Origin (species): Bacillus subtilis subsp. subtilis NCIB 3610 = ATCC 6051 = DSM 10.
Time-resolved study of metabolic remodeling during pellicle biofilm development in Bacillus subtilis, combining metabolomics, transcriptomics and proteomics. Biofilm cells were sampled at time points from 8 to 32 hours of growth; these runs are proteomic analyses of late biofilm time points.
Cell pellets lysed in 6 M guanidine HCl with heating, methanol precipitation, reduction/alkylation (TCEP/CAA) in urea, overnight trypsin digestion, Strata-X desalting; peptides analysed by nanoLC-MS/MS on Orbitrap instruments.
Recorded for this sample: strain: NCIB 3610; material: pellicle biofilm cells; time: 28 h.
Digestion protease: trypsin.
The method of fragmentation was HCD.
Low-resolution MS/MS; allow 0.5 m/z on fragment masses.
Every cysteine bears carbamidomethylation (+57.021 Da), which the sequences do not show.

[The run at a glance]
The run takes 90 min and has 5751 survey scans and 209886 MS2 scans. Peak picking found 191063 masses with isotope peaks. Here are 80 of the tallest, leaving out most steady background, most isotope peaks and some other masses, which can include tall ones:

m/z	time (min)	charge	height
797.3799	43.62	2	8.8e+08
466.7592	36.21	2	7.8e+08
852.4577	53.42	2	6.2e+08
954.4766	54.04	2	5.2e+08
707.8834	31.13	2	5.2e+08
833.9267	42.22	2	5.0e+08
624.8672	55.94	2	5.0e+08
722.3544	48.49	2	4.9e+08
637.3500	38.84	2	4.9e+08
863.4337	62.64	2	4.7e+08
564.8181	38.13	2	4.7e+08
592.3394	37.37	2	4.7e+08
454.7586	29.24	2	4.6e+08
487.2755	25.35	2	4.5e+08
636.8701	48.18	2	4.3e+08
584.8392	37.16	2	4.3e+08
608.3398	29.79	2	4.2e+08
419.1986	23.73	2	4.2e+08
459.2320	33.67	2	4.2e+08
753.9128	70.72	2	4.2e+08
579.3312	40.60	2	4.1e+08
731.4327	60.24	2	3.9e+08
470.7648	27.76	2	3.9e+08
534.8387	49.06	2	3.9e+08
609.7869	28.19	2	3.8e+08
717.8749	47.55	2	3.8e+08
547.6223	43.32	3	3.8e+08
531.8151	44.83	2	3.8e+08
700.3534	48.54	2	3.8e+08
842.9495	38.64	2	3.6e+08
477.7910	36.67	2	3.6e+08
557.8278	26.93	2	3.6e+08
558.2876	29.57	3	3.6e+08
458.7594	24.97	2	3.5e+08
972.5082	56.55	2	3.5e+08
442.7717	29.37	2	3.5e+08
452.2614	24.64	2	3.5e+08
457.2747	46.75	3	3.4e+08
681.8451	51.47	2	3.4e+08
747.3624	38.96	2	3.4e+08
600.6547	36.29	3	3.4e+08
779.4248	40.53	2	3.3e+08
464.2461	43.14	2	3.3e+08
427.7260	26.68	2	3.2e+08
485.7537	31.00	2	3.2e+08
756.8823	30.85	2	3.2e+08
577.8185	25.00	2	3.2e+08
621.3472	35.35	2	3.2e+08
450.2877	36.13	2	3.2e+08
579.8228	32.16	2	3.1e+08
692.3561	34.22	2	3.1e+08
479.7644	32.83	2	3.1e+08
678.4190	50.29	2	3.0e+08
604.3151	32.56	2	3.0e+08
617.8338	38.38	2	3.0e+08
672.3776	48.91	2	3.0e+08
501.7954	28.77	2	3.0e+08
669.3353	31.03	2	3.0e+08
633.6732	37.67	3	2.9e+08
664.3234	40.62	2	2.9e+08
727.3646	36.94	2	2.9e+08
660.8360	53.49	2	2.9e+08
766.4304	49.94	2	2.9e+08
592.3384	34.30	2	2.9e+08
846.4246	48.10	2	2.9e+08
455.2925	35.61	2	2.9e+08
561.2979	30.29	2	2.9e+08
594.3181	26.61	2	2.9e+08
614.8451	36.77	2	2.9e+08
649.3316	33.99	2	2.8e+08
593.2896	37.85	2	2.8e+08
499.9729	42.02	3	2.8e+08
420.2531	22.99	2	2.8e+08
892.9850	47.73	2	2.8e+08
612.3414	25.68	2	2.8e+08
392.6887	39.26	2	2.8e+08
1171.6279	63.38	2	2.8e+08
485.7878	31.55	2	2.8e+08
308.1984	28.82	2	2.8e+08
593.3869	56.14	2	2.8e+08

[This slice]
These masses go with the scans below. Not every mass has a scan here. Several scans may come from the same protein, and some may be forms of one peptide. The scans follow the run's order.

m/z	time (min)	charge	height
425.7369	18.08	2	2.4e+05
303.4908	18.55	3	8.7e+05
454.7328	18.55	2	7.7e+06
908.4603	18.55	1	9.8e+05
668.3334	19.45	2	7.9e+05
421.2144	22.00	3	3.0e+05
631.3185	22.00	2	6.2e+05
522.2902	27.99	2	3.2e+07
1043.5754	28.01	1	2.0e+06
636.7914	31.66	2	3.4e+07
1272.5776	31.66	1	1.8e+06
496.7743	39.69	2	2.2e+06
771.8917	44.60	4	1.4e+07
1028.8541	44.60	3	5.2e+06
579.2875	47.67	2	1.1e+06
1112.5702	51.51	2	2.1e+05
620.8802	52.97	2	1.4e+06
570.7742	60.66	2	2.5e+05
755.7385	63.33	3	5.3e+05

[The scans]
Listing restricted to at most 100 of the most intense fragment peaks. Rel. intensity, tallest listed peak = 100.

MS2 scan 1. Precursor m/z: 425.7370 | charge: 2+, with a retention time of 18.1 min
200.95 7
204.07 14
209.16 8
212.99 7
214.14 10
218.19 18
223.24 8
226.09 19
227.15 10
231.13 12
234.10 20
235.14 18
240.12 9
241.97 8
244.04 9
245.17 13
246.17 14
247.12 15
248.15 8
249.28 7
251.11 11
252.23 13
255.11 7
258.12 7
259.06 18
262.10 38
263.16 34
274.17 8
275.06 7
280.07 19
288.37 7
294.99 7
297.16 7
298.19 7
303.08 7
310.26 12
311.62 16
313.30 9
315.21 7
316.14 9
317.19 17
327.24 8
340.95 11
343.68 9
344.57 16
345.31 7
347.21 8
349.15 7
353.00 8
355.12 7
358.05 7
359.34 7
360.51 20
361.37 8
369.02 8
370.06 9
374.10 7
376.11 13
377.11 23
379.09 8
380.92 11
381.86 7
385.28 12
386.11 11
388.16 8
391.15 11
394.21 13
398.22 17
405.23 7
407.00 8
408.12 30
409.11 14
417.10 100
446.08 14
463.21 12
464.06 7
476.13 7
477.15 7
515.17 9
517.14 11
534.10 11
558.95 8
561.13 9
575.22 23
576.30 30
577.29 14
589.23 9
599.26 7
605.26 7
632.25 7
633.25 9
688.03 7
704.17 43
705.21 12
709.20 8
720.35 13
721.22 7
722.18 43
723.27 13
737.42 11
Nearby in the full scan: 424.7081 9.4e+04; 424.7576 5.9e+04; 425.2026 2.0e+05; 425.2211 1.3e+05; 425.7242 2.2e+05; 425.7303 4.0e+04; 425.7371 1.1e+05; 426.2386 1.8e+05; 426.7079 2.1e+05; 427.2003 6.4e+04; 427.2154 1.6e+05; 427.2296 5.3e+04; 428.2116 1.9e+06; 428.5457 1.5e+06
Suggested sequence: KFEEVAK
ID confidence: 75%
Protein: Bacitracin export ATP-binding protein BceA (bceA, O34697), if the peptide is right
Peak assignments: 218.19 is y2, 317.19 is y3, 446.08 is y4, 575.22 is y5, 722.18 is y6, 405.23 is b3, 534.10 is b4, 633.25 is b5, 704.17 is b6, 258.12 is b2-H2O, 259.06 is b2-NH3, 388.16 is b3-NH3, 517.14 is b4-NH3, 377.11 is a3, 417.10 is p-H2O(2+), 705.21 is b6 M+1, 723.27 is y6 M+1

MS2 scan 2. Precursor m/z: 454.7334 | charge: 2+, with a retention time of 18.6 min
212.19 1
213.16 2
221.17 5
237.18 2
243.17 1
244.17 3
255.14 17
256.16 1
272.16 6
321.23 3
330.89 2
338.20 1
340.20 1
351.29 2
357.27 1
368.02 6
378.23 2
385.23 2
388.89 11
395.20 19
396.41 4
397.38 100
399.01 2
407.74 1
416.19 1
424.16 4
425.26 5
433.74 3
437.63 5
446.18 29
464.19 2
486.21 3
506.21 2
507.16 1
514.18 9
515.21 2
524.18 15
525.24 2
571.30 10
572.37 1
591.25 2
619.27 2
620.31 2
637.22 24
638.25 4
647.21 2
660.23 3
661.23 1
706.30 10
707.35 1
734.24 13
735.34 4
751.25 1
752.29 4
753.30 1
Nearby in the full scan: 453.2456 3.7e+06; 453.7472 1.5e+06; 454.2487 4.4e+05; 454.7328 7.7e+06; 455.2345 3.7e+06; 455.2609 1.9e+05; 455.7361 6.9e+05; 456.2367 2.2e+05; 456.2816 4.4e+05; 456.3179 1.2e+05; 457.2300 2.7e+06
Suggested sequence: DRLEGYR
ID confidence: 99%
Protein: SPbeta prophage-derived disulfide bond formation protein A (bdbA, P68569)
Peak assignments: 395.20 is y3, 524.18 is y4, 637.22 is y5, 397.38 is y6(2+), 272.16 is b2, 514.18 is b4, 571.30 is b5, 734.24 is b6, 321.23 is y2-NH3, 378.23 is y3-NH3, 619.27 is y5-H2O, 255.14 is b2-NH3, 368.02 is b3-NH3, 244.17 is a2, 486.21 is a4, 706.30 is a6, 515.21 is b4 M+1, 525.24 is y4 M+1, 572.37 is b5 M+1, 638.25 is y5 M+1, 735.34 is b6 M+1

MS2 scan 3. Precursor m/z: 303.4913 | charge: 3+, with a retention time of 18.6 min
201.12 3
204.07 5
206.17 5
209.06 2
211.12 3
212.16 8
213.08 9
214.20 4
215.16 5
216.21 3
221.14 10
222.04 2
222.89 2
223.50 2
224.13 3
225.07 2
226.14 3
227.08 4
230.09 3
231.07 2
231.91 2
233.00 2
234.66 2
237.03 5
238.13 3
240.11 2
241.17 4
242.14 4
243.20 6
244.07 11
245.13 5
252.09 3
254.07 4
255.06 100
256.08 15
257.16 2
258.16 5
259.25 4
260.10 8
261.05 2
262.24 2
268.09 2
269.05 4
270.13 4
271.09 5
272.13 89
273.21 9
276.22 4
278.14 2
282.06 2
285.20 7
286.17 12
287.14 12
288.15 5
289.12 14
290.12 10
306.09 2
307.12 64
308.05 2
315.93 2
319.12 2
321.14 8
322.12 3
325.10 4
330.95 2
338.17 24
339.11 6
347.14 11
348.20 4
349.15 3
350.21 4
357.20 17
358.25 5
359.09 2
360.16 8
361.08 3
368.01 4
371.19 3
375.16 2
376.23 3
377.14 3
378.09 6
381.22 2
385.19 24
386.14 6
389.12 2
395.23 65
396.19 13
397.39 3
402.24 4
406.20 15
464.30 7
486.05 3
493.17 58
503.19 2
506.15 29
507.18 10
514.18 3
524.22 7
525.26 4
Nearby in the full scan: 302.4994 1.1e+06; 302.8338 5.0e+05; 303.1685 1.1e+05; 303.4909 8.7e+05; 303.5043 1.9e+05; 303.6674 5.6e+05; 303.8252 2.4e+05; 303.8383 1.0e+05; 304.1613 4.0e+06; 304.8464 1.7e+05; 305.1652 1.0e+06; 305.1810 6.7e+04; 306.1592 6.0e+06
Suggested sequence: DRLEGYR
ID confidence: 99%
Protein: SPbeta prophage-derived disulfide bond formation protein A (bdbA, P68569)
Peak assignments: 338.17 is y2, 395.23 is y3, 272.13 is b2, 385.19 is b3, 286.17 is b5(2+), 255.06 is b2-NH3, 244.07 is a2, 357.20 is a3, 386.14 is b3 M+1, 396.19 is y3 M+1

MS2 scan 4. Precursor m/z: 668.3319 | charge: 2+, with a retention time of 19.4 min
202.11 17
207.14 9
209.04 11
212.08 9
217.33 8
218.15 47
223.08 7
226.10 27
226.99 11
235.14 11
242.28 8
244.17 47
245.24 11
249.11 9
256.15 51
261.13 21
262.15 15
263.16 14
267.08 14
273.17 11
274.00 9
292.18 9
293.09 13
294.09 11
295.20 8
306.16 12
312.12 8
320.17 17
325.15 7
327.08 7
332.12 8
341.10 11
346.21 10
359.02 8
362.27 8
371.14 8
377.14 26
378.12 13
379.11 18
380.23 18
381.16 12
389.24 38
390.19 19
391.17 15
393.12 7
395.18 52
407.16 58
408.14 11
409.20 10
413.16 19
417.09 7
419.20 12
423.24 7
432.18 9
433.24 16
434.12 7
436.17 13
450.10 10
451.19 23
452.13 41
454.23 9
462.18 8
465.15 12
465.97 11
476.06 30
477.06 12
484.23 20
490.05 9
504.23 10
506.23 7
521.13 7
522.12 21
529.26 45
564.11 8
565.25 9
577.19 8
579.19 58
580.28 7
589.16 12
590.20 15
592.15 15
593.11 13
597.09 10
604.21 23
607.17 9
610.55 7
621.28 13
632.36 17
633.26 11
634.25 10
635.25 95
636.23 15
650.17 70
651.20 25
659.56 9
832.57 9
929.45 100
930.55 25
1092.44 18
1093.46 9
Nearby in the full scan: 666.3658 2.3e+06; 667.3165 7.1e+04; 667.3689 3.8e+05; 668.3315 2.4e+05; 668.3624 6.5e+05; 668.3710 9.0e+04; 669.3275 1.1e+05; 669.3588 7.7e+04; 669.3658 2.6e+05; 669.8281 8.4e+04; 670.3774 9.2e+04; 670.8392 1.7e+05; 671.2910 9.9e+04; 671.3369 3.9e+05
Suggested sequence: DKYPNEISGGQK
ID confidence: 99%
Protein: Bacitracin export ATP-binding protein BceA (bceA, O34697)
Peak assignments: 332.12 is y3, 389.24 is y4, 929.45 is y9, 1092.44 is y10, 244.17 is b2, 407.16 is b3, 504.23 is b4, 371.14 is y4-H2O, 226.10 is b2-H2O, 379.11 is a3, 659.56 is p-H2O(2+), 408.14 is b3 M+1, 930.55 is y9 M+1, 1093.46 is y10 M+1

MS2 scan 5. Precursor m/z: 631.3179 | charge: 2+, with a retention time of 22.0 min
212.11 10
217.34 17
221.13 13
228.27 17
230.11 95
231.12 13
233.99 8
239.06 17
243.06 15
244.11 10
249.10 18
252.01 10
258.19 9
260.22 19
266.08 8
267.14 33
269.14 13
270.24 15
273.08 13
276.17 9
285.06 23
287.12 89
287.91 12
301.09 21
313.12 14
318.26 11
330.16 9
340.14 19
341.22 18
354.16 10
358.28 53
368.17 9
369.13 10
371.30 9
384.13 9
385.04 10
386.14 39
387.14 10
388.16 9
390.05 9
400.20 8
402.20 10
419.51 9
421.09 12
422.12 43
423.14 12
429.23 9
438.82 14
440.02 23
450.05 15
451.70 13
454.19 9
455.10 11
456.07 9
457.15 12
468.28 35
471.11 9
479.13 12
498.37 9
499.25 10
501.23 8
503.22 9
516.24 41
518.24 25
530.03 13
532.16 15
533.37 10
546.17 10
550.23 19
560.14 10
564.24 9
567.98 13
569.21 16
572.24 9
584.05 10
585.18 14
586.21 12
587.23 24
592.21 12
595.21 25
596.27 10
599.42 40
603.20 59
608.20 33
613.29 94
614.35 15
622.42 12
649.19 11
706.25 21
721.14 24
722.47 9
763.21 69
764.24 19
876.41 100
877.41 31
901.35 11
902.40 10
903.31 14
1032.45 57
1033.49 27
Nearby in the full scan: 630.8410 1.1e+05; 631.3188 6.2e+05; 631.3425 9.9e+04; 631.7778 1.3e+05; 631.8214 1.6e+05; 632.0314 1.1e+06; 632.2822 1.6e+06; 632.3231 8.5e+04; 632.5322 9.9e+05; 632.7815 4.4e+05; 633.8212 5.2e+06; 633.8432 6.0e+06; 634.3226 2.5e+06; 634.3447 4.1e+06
Suggested sequence: TQGVLGGVQHEH
ID confidence: 99%
Protein: Bacitracin export ATP-binding protein BceA (bceA, O34697)
Peak assignments: 285.06 is y2, 422.12 is y3, 550.23 is y4, 649.19 is y5, 706.25 is y6, 763.21 is y7, 876.41 is y8, 438.82 is y8(2+), 1032.45 is y10, 230.11 is b2, 287.12 is b3, 386.14 is b4, 499.25 is b5, 613.29 is b7, 532.16 is y4-H2O, 212.11 is b2-H2O, 269.14 is b3-H2O, 368.17 is b4-H2O, 369.13 is b4-NH3, 622.42 is p-H2O(2+), 387.14 is b4 M+1, 423.14 is y3 M+1, 614.35 is b7 M+1, 764.24 is y7 M+1, 877.41 is y8 M+1, 1033.49 is y10 M+1

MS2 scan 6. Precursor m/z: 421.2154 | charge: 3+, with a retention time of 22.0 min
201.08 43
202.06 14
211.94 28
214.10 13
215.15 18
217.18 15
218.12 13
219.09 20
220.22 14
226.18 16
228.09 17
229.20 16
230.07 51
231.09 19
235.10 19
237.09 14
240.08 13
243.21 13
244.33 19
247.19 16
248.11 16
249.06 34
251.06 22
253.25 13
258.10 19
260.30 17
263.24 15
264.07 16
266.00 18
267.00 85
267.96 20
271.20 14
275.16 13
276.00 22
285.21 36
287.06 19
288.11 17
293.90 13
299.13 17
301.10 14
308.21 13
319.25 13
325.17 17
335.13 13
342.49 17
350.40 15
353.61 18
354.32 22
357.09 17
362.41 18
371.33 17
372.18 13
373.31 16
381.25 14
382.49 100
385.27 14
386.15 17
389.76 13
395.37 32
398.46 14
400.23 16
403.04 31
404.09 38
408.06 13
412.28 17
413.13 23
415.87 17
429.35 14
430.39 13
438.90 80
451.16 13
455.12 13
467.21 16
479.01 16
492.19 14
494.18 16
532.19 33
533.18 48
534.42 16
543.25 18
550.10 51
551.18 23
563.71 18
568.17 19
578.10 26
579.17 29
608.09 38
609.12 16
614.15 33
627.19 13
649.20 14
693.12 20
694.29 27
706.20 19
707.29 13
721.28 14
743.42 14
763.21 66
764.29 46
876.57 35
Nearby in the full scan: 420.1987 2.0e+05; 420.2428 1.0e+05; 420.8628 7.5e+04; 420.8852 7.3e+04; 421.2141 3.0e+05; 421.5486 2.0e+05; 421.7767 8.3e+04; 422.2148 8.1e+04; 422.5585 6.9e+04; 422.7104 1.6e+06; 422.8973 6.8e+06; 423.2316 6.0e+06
Same neutral mass as scan 5, at another charge and at about the same time. Recurring here: scan 5's b4, y2, y4, y5, y6, y7, y8 and y8(2+).
Suggested sequence: TQGVLGGVQHEH
ID confidence: 99%
Protein: Bacitracin export ATP-binding protein BceA (bceA, O34697)
Peak assignments: 285.21 is y2, 550.10 is y4, 649.20 is y5, 706.20 is y6, 353.61 is y6(2+), 763.21 is y7, 382.49 is y7(2+), 876.57 is y8, 438.90 is y8(2+), 230.07 is b2, 287.06 is b3, 386.15 is b4, 551.18 is y4 M+1

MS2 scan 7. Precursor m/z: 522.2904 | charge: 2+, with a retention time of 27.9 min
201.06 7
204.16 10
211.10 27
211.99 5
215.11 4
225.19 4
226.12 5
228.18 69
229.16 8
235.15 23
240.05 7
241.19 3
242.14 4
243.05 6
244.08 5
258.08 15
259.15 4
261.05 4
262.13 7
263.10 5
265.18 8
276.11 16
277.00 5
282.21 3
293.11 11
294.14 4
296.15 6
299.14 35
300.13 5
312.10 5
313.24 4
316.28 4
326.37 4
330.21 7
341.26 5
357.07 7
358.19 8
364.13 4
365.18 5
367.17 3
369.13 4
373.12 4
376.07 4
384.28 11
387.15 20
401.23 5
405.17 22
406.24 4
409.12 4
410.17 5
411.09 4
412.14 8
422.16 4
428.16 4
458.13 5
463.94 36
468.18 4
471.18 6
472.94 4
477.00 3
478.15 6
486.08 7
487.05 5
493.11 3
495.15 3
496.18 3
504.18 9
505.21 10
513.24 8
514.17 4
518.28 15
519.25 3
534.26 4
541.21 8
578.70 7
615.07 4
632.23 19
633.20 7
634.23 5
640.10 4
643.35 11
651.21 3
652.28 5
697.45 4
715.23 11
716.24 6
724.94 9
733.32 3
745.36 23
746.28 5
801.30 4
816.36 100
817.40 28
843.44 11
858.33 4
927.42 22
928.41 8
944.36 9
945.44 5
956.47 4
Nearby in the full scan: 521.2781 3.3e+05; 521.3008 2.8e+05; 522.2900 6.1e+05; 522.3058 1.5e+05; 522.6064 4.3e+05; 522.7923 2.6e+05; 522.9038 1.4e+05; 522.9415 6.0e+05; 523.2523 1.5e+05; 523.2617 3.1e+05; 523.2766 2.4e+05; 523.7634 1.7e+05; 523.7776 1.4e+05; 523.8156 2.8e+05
Suggested sequence: VQALNIEEK
ID confidence: 99%
Protein: SPbeta prophage-derived disulfide bond formation protein A (bdbA, P68569)
Peak assignments: 276.11 is y2, 405.17 is y3, 518.28 is y4, 632.23 is y5, 745.36 is y6, 816.36 is y7, 944.36 is y8, 228.18 is b2, 299.14 is b3, 412.14 is b4, 258.08 is y2-H2O, 387.15 is y3-H2O, 927.42 is y8-NH3, 463.94 is y8-H2O(2+), 211.10 is b2-NH3, 513.24 is p-H2O(2+), 406.24 is y3 M+1, 519.25 is y4 M+1, 633.20 is y5 M+1, 746.28 is y6 M+1, 817.40 is y7 M+1, 928.41 is y8-NH3 M+1, 945.44 is y8 M+1

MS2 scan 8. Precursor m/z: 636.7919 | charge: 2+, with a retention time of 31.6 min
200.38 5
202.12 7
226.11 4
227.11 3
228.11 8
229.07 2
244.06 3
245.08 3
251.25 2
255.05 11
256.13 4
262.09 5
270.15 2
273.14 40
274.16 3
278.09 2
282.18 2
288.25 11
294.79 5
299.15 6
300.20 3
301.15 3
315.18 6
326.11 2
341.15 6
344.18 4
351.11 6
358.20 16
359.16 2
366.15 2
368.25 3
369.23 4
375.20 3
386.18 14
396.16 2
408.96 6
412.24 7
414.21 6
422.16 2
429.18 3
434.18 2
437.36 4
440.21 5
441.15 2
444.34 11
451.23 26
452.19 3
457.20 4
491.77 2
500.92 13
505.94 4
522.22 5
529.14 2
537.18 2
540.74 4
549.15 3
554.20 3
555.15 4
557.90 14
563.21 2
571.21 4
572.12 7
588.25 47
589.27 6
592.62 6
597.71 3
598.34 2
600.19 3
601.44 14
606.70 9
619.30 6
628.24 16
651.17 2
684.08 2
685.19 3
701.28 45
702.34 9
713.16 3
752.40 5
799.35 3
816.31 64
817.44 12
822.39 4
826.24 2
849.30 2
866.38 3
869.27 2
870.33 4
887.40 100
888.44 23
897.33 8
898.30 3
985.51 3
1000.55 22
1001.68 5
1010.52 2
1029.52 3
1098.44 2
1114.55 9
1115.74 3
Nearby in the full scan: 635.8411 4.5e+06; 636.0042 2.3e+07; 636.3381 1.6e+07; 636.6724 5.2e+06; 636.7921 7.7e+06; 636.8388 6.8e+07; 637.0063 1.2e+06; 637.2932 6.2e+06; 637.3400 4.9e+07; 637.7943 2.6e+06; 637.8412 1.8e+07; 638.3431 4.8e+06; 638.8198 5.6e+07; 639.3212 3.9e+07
Suggested sequence: ENYNTEFLDK
ID confidence: 90%
Protein: SPbeta prophage-derived disulfide bond formation protein A (bdbA, P68569)
Peak assignments: 262.09 is y2, 375.20 is y3, 522.22 is y4, 752.40 is y6, 866.38 is y7, 1029.52 is y8, 245.08 is y2-NH3, 358.20 is y3-NH3, 849.30 is y7-NH3, 226.11 is b2-H2O, 359.16 is y3-NH3 M+1

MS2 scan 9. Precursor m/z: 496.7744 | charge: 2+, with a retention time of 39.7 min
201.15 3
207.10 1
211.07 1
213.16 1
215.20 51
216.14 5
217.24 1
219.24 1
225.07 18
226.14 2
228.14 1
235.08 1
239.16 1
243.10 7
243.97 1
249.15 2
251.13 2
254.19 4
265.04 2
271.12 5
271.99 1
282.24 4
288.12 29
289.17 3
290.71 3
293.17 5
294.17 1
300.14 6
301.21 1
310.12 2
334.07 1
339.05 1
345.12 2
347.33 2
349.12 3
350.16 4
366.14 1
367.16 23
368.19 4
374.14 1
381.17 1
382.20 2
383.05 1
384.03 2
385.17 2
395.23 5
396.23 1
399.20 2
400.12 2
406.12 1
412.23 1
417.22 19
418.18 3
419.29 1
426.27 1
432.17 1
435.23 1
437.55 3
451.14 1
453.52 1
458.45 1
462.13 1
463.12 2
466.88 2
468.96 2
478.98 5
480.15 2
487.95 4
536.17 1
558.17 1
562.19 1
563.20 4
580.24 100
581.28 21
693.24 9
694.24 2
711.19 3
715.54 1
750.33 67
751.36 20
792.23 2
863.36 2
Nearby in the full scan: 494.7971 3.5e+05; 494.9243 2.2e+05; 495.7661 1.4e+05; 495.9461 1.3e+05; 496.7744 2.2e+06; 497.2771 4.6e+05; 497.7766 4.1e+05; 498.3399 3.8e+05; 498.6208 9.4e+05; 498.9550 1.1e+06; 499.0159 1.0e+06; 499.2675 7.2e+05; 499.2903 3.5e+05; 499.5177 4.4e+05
Suggested sequence: ELGIYELR
ID confidence: 99%
Protein: Bacitracin export ATP-binding protein BceA (bceA, O34697)
Peak assignments: 288.12 is y2, 417.22 is y3, 580.24 is y4, 290.71 is y4(2+), 693.24 is y5, 347.33 is y5(2+), 750.33 is y6, 243.10 is b2, 300.14 is b3, 271.12 is y2-NH3, 399.20 is y3-H2O, 563.20 is y4-NH3, 225.07 is b2-H2O, 395.23 is b4-H2O, 215.20 is a2, 385.17 is a4, 367.16 is y6-H2O(2+) or y6-NH3(2+), 396.23 is b4-H2O M+1, 418.18 is y3 M+1, 581.28 is y4 M+1, 694.24 is y5 M+1, 751.36 is y6 M+1

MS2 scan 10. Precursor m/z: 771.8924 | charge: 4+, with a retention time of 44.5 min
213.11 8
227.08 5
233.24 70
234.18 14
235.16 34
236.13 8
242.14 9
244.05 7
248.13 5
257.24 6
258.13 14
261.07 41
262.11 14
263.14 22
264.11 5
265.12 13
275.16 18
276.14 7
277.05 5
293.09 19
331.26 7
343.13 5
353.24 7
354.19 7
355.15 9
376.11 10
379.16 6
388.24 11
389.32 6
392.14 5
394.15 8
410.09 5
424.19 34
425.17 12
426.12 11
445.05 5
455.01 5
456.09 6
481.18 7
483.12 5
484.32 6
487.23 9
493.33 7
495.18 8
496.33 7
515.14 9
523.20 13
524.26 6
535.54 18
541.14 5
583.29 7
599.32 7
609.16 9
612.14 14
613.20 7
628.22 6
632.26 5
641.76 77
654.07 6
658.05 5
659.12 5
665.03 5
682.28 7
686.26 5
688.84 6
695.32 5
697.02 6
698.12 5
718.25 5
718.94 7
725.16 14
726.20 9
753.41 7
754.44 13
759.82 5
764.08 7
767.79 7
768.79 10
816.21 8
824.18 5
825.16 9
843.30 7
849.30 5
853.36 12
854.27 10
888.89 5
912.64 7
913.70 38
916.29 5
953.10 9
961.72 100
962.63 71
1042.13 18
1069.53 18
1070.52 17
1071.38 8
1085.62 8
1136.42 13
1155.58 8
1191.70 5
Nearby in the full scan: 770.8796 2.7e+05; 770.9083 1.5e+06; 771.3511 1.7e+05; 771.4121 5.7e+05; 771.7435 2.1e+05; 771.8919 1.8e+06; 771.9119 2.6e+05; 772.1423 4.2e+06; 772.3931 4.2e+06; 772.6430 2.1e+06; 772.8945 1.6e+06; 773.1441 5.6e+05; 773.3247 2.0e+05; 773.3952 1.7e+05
Suggested sequence: FIYVYETSCPPCQEIKPELNEVIKK
ID confidence: 99%
Protein: SPbeta prophage-derived disulfide bond formation protein A (bdbA, P68569)
Peak assignments: 275.16 is y2, 388.24 is y3, 487.23 is y4, 1069.53 is y9, 535.54 is y9(2+), 609.16 is y15(3+), 961.72 is y16(2+), 641.76 is y16(3+), 261.07 is b2, 424.19 is b3, 523.20 is b4, 686.26 is b5, 916.29 is b7, 258.13 is y2-NH3, 233.24 is a2, 495.18 is a4, 425.17 is b3 M+1, 524.26 is b4 M+1

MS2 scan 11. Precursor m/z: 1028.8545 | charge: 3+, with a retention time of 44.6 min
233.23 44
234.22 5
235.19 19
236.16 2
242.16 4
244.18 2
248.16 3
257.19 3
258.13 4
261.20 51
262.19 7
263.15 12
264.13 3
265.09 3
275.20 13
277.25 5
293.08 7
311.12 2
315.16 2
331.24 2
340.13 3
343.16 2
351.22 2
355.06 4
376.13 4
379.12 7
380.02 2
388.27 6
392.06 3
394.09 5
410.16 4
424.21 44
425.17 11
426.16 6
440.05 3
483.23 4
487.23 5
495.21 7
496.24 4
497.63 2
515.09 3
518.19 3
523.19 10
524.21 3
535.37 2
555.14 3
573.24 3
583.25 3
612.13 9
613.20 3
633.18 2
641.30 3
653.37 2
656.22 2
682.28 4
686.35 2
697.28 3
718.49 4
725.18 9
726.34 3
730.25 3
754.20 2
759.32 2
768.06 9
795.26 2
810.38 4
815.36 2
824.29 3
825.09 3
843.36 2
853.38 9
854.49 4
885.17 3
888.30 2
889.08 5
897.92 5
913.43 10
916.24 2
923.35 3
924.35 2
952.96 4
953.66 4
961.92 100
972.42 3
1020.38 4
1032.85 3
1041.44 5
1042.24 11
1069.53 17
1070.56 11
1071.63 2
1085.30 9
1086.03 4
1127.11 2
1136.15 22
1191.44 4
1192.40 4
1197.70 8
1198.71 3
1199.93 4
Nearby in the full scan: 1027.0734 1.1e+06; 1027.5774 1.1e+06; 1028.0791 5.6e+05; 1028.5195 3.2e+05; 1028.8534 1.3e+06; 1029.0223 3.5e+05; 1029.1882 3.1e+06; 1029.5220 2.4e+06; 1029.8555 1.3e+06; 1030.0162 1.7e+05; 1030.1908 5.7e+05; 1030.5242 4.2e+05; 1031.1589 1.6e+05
Same neutral mass as scan 10, in a different charge state and at about the same time. The peaks in common include that scan's b2, b3, b4, b5, y2, y3, y9 and y16(2+).
Suggested sequence: FIYVYETSCPPCQEIKPELNEVIKK
ID confidence: 99%
Protein: SPbeta prophage-derived disulfide bond formation protein A (bdbA, P68569)
Peak assignments: 275.20 is y2, 388.27 is y3, 1069.53 is y9, 1197.70 is y10, 913.43 is y15(2+), 961.92 is y16(2+), 1085.30 is y18(2+), 261.20 is b2, 424.21 is b3, 523.19 is b4, 686.35 is b5, 815.36 is b6, 257.19 is y2-H2O, 233.23 is a2, 425.17 is b3 M+1, 524.21 is b4 M+1, 1070.56 is y9 M+1, 1198.71 is y10 M+1

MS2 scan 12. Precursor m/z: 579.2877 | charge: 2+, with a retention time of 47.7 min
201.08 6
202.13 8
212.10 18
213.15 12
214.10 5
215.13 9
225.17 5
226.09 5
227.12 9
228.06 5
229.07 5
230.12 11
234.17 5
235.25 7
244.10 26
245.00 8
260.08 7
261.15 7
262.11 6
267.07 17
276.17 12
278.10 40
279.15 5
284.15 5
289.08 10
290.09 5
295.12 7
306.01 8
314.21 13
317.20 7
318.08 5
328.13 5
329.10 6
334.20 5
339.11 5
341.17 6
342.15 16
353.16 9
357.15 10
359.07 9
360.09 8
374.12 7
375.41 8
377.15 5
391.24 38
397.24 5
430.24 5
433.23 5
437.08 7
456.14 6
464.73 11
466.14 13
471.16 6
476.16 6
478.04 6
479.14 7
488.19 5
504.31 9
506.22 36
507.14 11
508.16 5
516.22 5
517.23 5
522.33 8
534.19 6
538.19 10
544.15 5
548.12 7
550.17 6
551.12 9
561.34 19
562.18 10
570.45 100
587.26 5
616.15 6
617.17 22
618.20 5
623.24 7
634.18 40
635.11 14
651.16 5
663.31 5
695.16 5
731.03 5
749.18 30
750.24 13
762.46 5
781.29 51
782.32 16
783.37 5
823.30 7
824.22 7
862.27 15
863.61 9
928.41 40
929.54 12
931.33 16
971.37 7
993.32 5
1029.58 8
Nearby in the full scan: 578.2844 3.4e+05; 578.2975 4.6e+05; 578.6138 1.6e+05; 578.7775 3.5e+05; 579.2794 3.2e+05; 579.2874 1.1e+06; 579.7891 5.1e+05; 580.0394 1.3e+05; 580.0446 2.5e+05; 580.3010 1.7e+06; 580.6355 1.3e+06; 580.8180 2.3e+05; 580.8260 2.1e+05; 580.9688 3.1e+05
Suggested sequence: QTFFQDIMK
ID confidence: 99%
Protein: Bacitracin export ATP-binding protein BceA (bceA, O34697)
Peak assignments: 278.10 is y2, 391.24 is y3, 506.22 is y4, 634.18 is y5, 781.29 is y6, 928.41 is y7, 464.73 is y7(2+), 230.12 is b2, 377.15 is b3, 260.08 is y2-H2O, 374.12 is y3-NH3, 488.19 is y4-H2O, 212.10 is b2-H2O, 359.07 is b3-H2O, 862.27 is b7-H2O, 993.32 is b8-H2O, 202.13 is a2, 570.45 is p-H2O(2+), 635.11 is y5 M+1, 782.32 is y6 M+1, 929.54 is y7 M+1

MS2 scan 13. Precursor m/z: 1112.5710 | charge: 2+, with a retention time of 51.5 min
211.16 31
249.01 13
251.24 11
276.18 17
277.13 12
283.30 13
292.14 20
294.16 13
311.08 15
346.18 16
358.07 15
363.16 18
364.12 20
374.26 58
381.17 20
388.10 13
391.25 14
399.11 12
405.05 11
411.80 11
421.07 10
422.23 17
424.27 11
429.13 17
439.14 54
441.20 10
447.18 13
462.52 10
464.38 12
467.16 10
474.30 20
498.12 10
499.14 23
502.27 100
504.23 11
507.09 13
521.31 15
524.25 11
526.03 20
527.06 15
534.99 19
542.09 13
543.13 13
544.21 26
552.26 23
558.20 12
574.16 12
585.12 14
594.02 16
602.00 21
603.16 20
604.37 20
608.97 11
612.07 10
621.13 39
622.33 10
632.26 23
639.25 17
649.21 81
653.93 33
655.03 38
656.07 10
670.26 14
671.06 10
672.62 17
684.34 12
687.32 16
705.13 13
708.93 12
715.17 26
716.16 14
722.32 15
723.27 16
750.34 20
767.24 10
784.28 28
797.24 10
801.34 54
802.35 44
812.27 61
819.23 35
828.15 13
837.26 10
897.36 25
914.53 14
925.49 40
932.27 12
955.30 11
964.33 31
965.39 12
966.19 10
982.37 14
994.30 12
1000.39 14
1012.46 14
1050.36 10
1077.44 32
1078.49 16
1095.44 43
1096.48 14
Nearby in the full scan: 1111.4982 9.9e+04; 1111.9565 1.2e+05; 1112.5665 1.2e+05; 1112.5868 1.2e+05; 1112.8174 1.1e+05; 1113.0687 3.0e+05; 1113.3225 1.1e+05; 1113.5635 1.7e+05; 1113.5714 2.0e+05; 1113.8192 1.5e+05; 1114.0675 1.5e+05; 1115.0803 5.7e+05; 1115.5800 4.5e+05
Suggested sequence: unassigned

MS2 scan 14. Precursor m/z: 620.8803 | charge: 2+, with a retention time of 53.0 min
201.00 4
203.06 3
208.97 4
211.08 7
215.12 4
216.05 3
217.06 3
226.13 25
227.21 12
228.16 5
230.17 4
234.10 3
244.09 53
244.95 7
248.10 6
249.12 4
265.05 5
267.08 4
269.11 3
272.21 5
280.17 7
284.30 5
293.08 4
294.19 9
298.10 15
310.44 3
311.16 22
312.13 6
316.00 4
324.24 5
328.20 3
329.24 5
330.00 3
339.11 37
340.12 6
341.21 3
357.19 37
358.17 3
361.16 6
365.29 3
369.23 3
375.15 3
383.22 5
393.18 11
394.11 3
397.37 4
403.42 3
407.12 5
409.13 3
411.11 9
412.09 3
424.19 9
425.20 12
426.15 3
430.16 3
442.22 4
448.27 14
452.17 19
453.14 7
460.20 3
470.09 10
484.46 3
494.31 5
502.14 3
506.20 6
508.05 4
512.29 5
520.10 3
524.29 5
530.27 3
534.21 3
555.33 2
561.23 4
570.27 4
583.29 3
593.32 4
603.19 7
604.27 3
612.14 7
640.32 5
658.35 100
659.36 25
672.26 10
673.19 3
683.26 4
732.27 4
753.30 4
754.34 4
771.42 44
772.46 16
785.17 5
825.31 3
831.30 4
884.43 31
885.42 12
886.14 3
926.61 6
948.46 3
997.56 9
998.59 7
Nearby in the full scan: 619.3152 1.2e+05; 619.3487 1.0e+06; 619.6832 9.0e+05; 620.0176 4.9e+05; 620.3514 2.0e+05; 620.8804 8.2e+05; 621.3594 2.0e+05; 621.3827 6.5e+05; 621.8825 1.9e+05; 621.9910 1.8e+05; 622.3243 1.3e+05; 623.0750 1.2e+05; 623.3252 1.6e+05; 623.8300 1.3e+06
Suggested sequence: ENILLPLSITK
ID confidence: 99%
Protein: Bacitracin export ATP-binding protein BceA (bceA, O34697)
Peak assignments: 248.10 is y2, 361.16 is y3, 448.27 is y4, 561.23 is y5, 658.35 is y6, 771.42 is y7, 884.43 is y8, 997.56 is y9, 244.09 is b2, 357.19 is b3, 470.09 is b4, 583.29 is b5, 640.32 is y6-H2O, 226.13 is b2-H2O, 339.11 is b3-H2O, 452.17 is b4-H2O, 442.22 is a4, 358.17 is b3 M+1, 659.36 is y6 M+1, 772.46 is y7 M+1, 885.42 is y8 M+1, 998.59 is y9 M+1

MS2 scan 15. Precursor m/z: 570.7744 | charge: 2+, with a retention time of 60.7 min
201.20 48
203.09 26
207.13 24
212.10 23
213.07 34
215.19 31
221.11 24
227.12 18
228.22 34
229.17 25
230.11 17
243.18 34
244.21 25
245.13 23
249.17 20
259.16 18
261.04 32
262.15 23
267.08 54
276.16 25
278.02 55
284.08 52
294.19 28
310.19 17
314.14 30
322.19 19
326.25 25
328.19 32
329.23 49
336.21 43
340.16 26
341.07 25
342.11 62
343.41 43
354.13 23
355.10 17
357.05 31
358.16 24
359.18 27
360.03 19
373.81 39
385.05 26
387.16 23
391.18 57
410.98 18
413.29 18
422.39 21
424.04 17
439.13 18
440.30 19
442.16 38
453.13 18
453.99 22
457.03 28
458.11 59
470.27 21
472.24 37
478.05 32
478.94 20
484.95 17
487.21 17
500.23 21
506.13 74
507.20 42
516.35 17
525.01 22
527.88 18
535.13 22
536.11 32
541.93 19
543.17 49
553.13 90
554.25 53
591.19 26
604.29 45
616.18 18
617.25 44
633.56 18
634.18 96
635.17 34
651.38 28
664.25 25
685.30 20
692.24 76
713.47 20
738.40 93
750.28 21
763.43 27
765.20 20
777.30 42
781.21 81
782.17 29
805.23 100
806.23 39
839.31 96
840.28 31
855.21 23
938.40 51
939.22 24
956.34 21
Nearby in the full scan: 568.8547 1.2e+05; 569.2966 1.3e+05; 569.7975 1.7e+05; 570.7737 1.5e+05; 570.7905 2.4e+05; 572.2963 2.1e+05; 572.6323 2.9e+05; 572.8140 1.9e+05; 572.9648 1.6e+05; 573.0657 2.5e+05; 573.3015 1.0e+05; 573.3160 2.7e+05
Relative to scan 12, the neutral mass is about 17.03 Da lighter. Shared peaks include that scan's y2, y4, y5 and y6. Moved by the same mass: scan 12's b2 to 213.07, b3 to 360.03.
Suggested sequence: [Gln->pyro-Glu]-QTFFQDIMK
ID confidence: 99%
Protein: Bacitracin export ATP-binding protein BceA (bceA, O34697)
Peak assignments: 278.02 is y2, 506.13 is y4, 634.18 is y5, 781.21 is y6, 213.07 is b2, 360.03 is b3, 750.28 is b6, 616.18 is y5-H2O, 391.18 is y3 or y6(2+), 782.17 is y6 M+1

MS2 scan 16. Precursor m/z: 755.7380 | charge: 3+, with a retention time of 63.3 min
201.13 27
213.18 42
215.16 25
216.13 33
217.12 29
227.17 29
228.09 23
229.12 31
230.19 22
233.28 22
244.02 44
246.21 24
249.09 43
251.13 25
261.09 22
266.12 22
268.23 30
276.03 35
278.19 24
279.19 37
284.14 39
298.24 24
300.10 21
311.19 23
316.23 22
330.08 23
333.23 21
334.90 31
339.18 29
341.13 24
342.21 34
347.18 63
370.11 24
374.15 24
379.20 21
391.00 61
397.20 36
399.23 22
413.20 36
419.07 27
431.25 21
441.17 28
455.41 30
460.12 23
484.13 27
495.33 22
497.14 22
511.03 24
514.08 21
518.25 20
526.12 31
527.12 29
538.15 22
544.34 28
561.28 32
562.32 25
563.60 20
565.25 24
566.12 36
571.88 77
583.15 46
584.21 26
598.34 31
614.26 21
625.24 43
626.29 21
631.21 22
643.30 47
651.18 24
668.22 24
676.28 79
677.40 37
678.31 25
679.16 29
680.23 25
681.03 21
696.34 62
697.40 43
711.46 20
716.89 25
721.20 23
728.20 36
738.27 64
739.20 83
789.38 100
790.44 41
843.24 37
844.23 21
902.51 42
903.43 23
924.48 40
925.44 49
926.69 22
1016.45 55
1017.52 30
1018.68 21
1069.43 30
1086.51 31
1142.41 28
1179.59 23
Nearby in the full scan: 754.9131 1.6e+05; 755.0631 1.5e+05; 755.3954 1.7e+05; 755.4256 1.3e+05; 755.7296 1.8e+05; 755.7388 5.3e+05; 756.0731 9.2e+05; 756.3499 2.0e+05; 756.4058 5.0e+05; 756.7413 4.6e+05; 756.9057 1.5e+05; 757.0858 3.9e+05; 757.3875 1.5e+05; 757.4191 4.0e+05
Suggested sequence: QHLGFIFQDYNLLDTLTVK
ID confidence: 99%
Protein: Bacitracin export ATP-binding protein BceA (bceA, O34697)
Peak assignments: 246.21 is y2, 347.18 is y3, 460.12 is y4, 561.28 is y5, 676.28 is y6, 789.38 is y7, 902.51 is y8, 1016.45 is y9, 1179.59 is y10, 1069.43 is y18(2+), 266.12 is b2, 379.20 is b3, 583.15 is b5, 696.34 is b6, 1086.51 is b9, 625.24 is b10(2+), 739.20 is b12(2+), 330.08 is y3-NH3, 419.07 is b4-NH3, 565.25 is b5-H2O, 677.40 is y6 M+1, 790.44 is y7 M+1, 1017.52 is y9 M+1

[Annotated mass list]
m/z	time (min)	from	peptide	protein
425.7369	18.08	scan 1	KFEEVAK (uncertain)	bceA, if the peptide is right
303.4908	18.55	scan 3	DRLEGYR	bdbA
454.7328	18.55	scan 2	DRLEGYR	bdbA
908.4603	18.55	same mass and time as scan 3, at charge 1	DRLEGYR	bdbA
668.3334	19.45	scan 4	DKYPNEISGGQK	bceA
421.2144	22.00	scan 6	TQGVLGGVQHEH	bceA
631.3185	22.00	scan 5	TQGVLGGVQHEH	bceA
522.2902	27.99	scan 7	VQALNIEEK	bdbA
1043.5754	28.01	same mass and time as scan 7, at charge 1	VQALNIEEK	bdbA
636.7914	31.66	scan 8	ENYNTEFLDK	bdbA
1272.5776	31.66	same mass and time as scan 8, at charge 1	ENYNTEFLDK	bdbA
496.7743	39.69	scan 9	ELGIYELR	bceA
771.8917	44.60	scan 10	FIYVYETSCPPCQEIKPELNEVIKK	bdbA
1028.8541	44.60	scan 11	FIYVYETSCPPCQEIKPELNEVIKK	bdbA
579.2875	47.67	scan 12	QTFFQDIMK	bceA
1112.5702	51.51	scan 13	unknown	-
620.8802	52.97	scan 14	ENILLPLSITK	bceA
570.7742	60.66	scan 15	[Gln->pyro-Glu]-QTFFQDIMK	bceA
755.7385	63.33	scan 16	QHLGFIFQDYNLLDTLTVK	bceA

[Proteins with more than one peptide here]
- Scans 2, 3, 7, 8, 10 and 11: 4 peptides of SPbeta prophage-derived disulfide bond formation protein A (bdbA, P68569). These scans cover residues 50-74, 79-97 and 116-122 of its 137 residues.
- Scans 4, 5, 6, 9, 12, 14, 15 and 16: 6 peptides of Bacitracin export ATP-binding protein BceA (bceA, O34697). These scans cover residues 85-114, 130-149 and 233-253 of its 253 residues. Scan 1 may belong here too.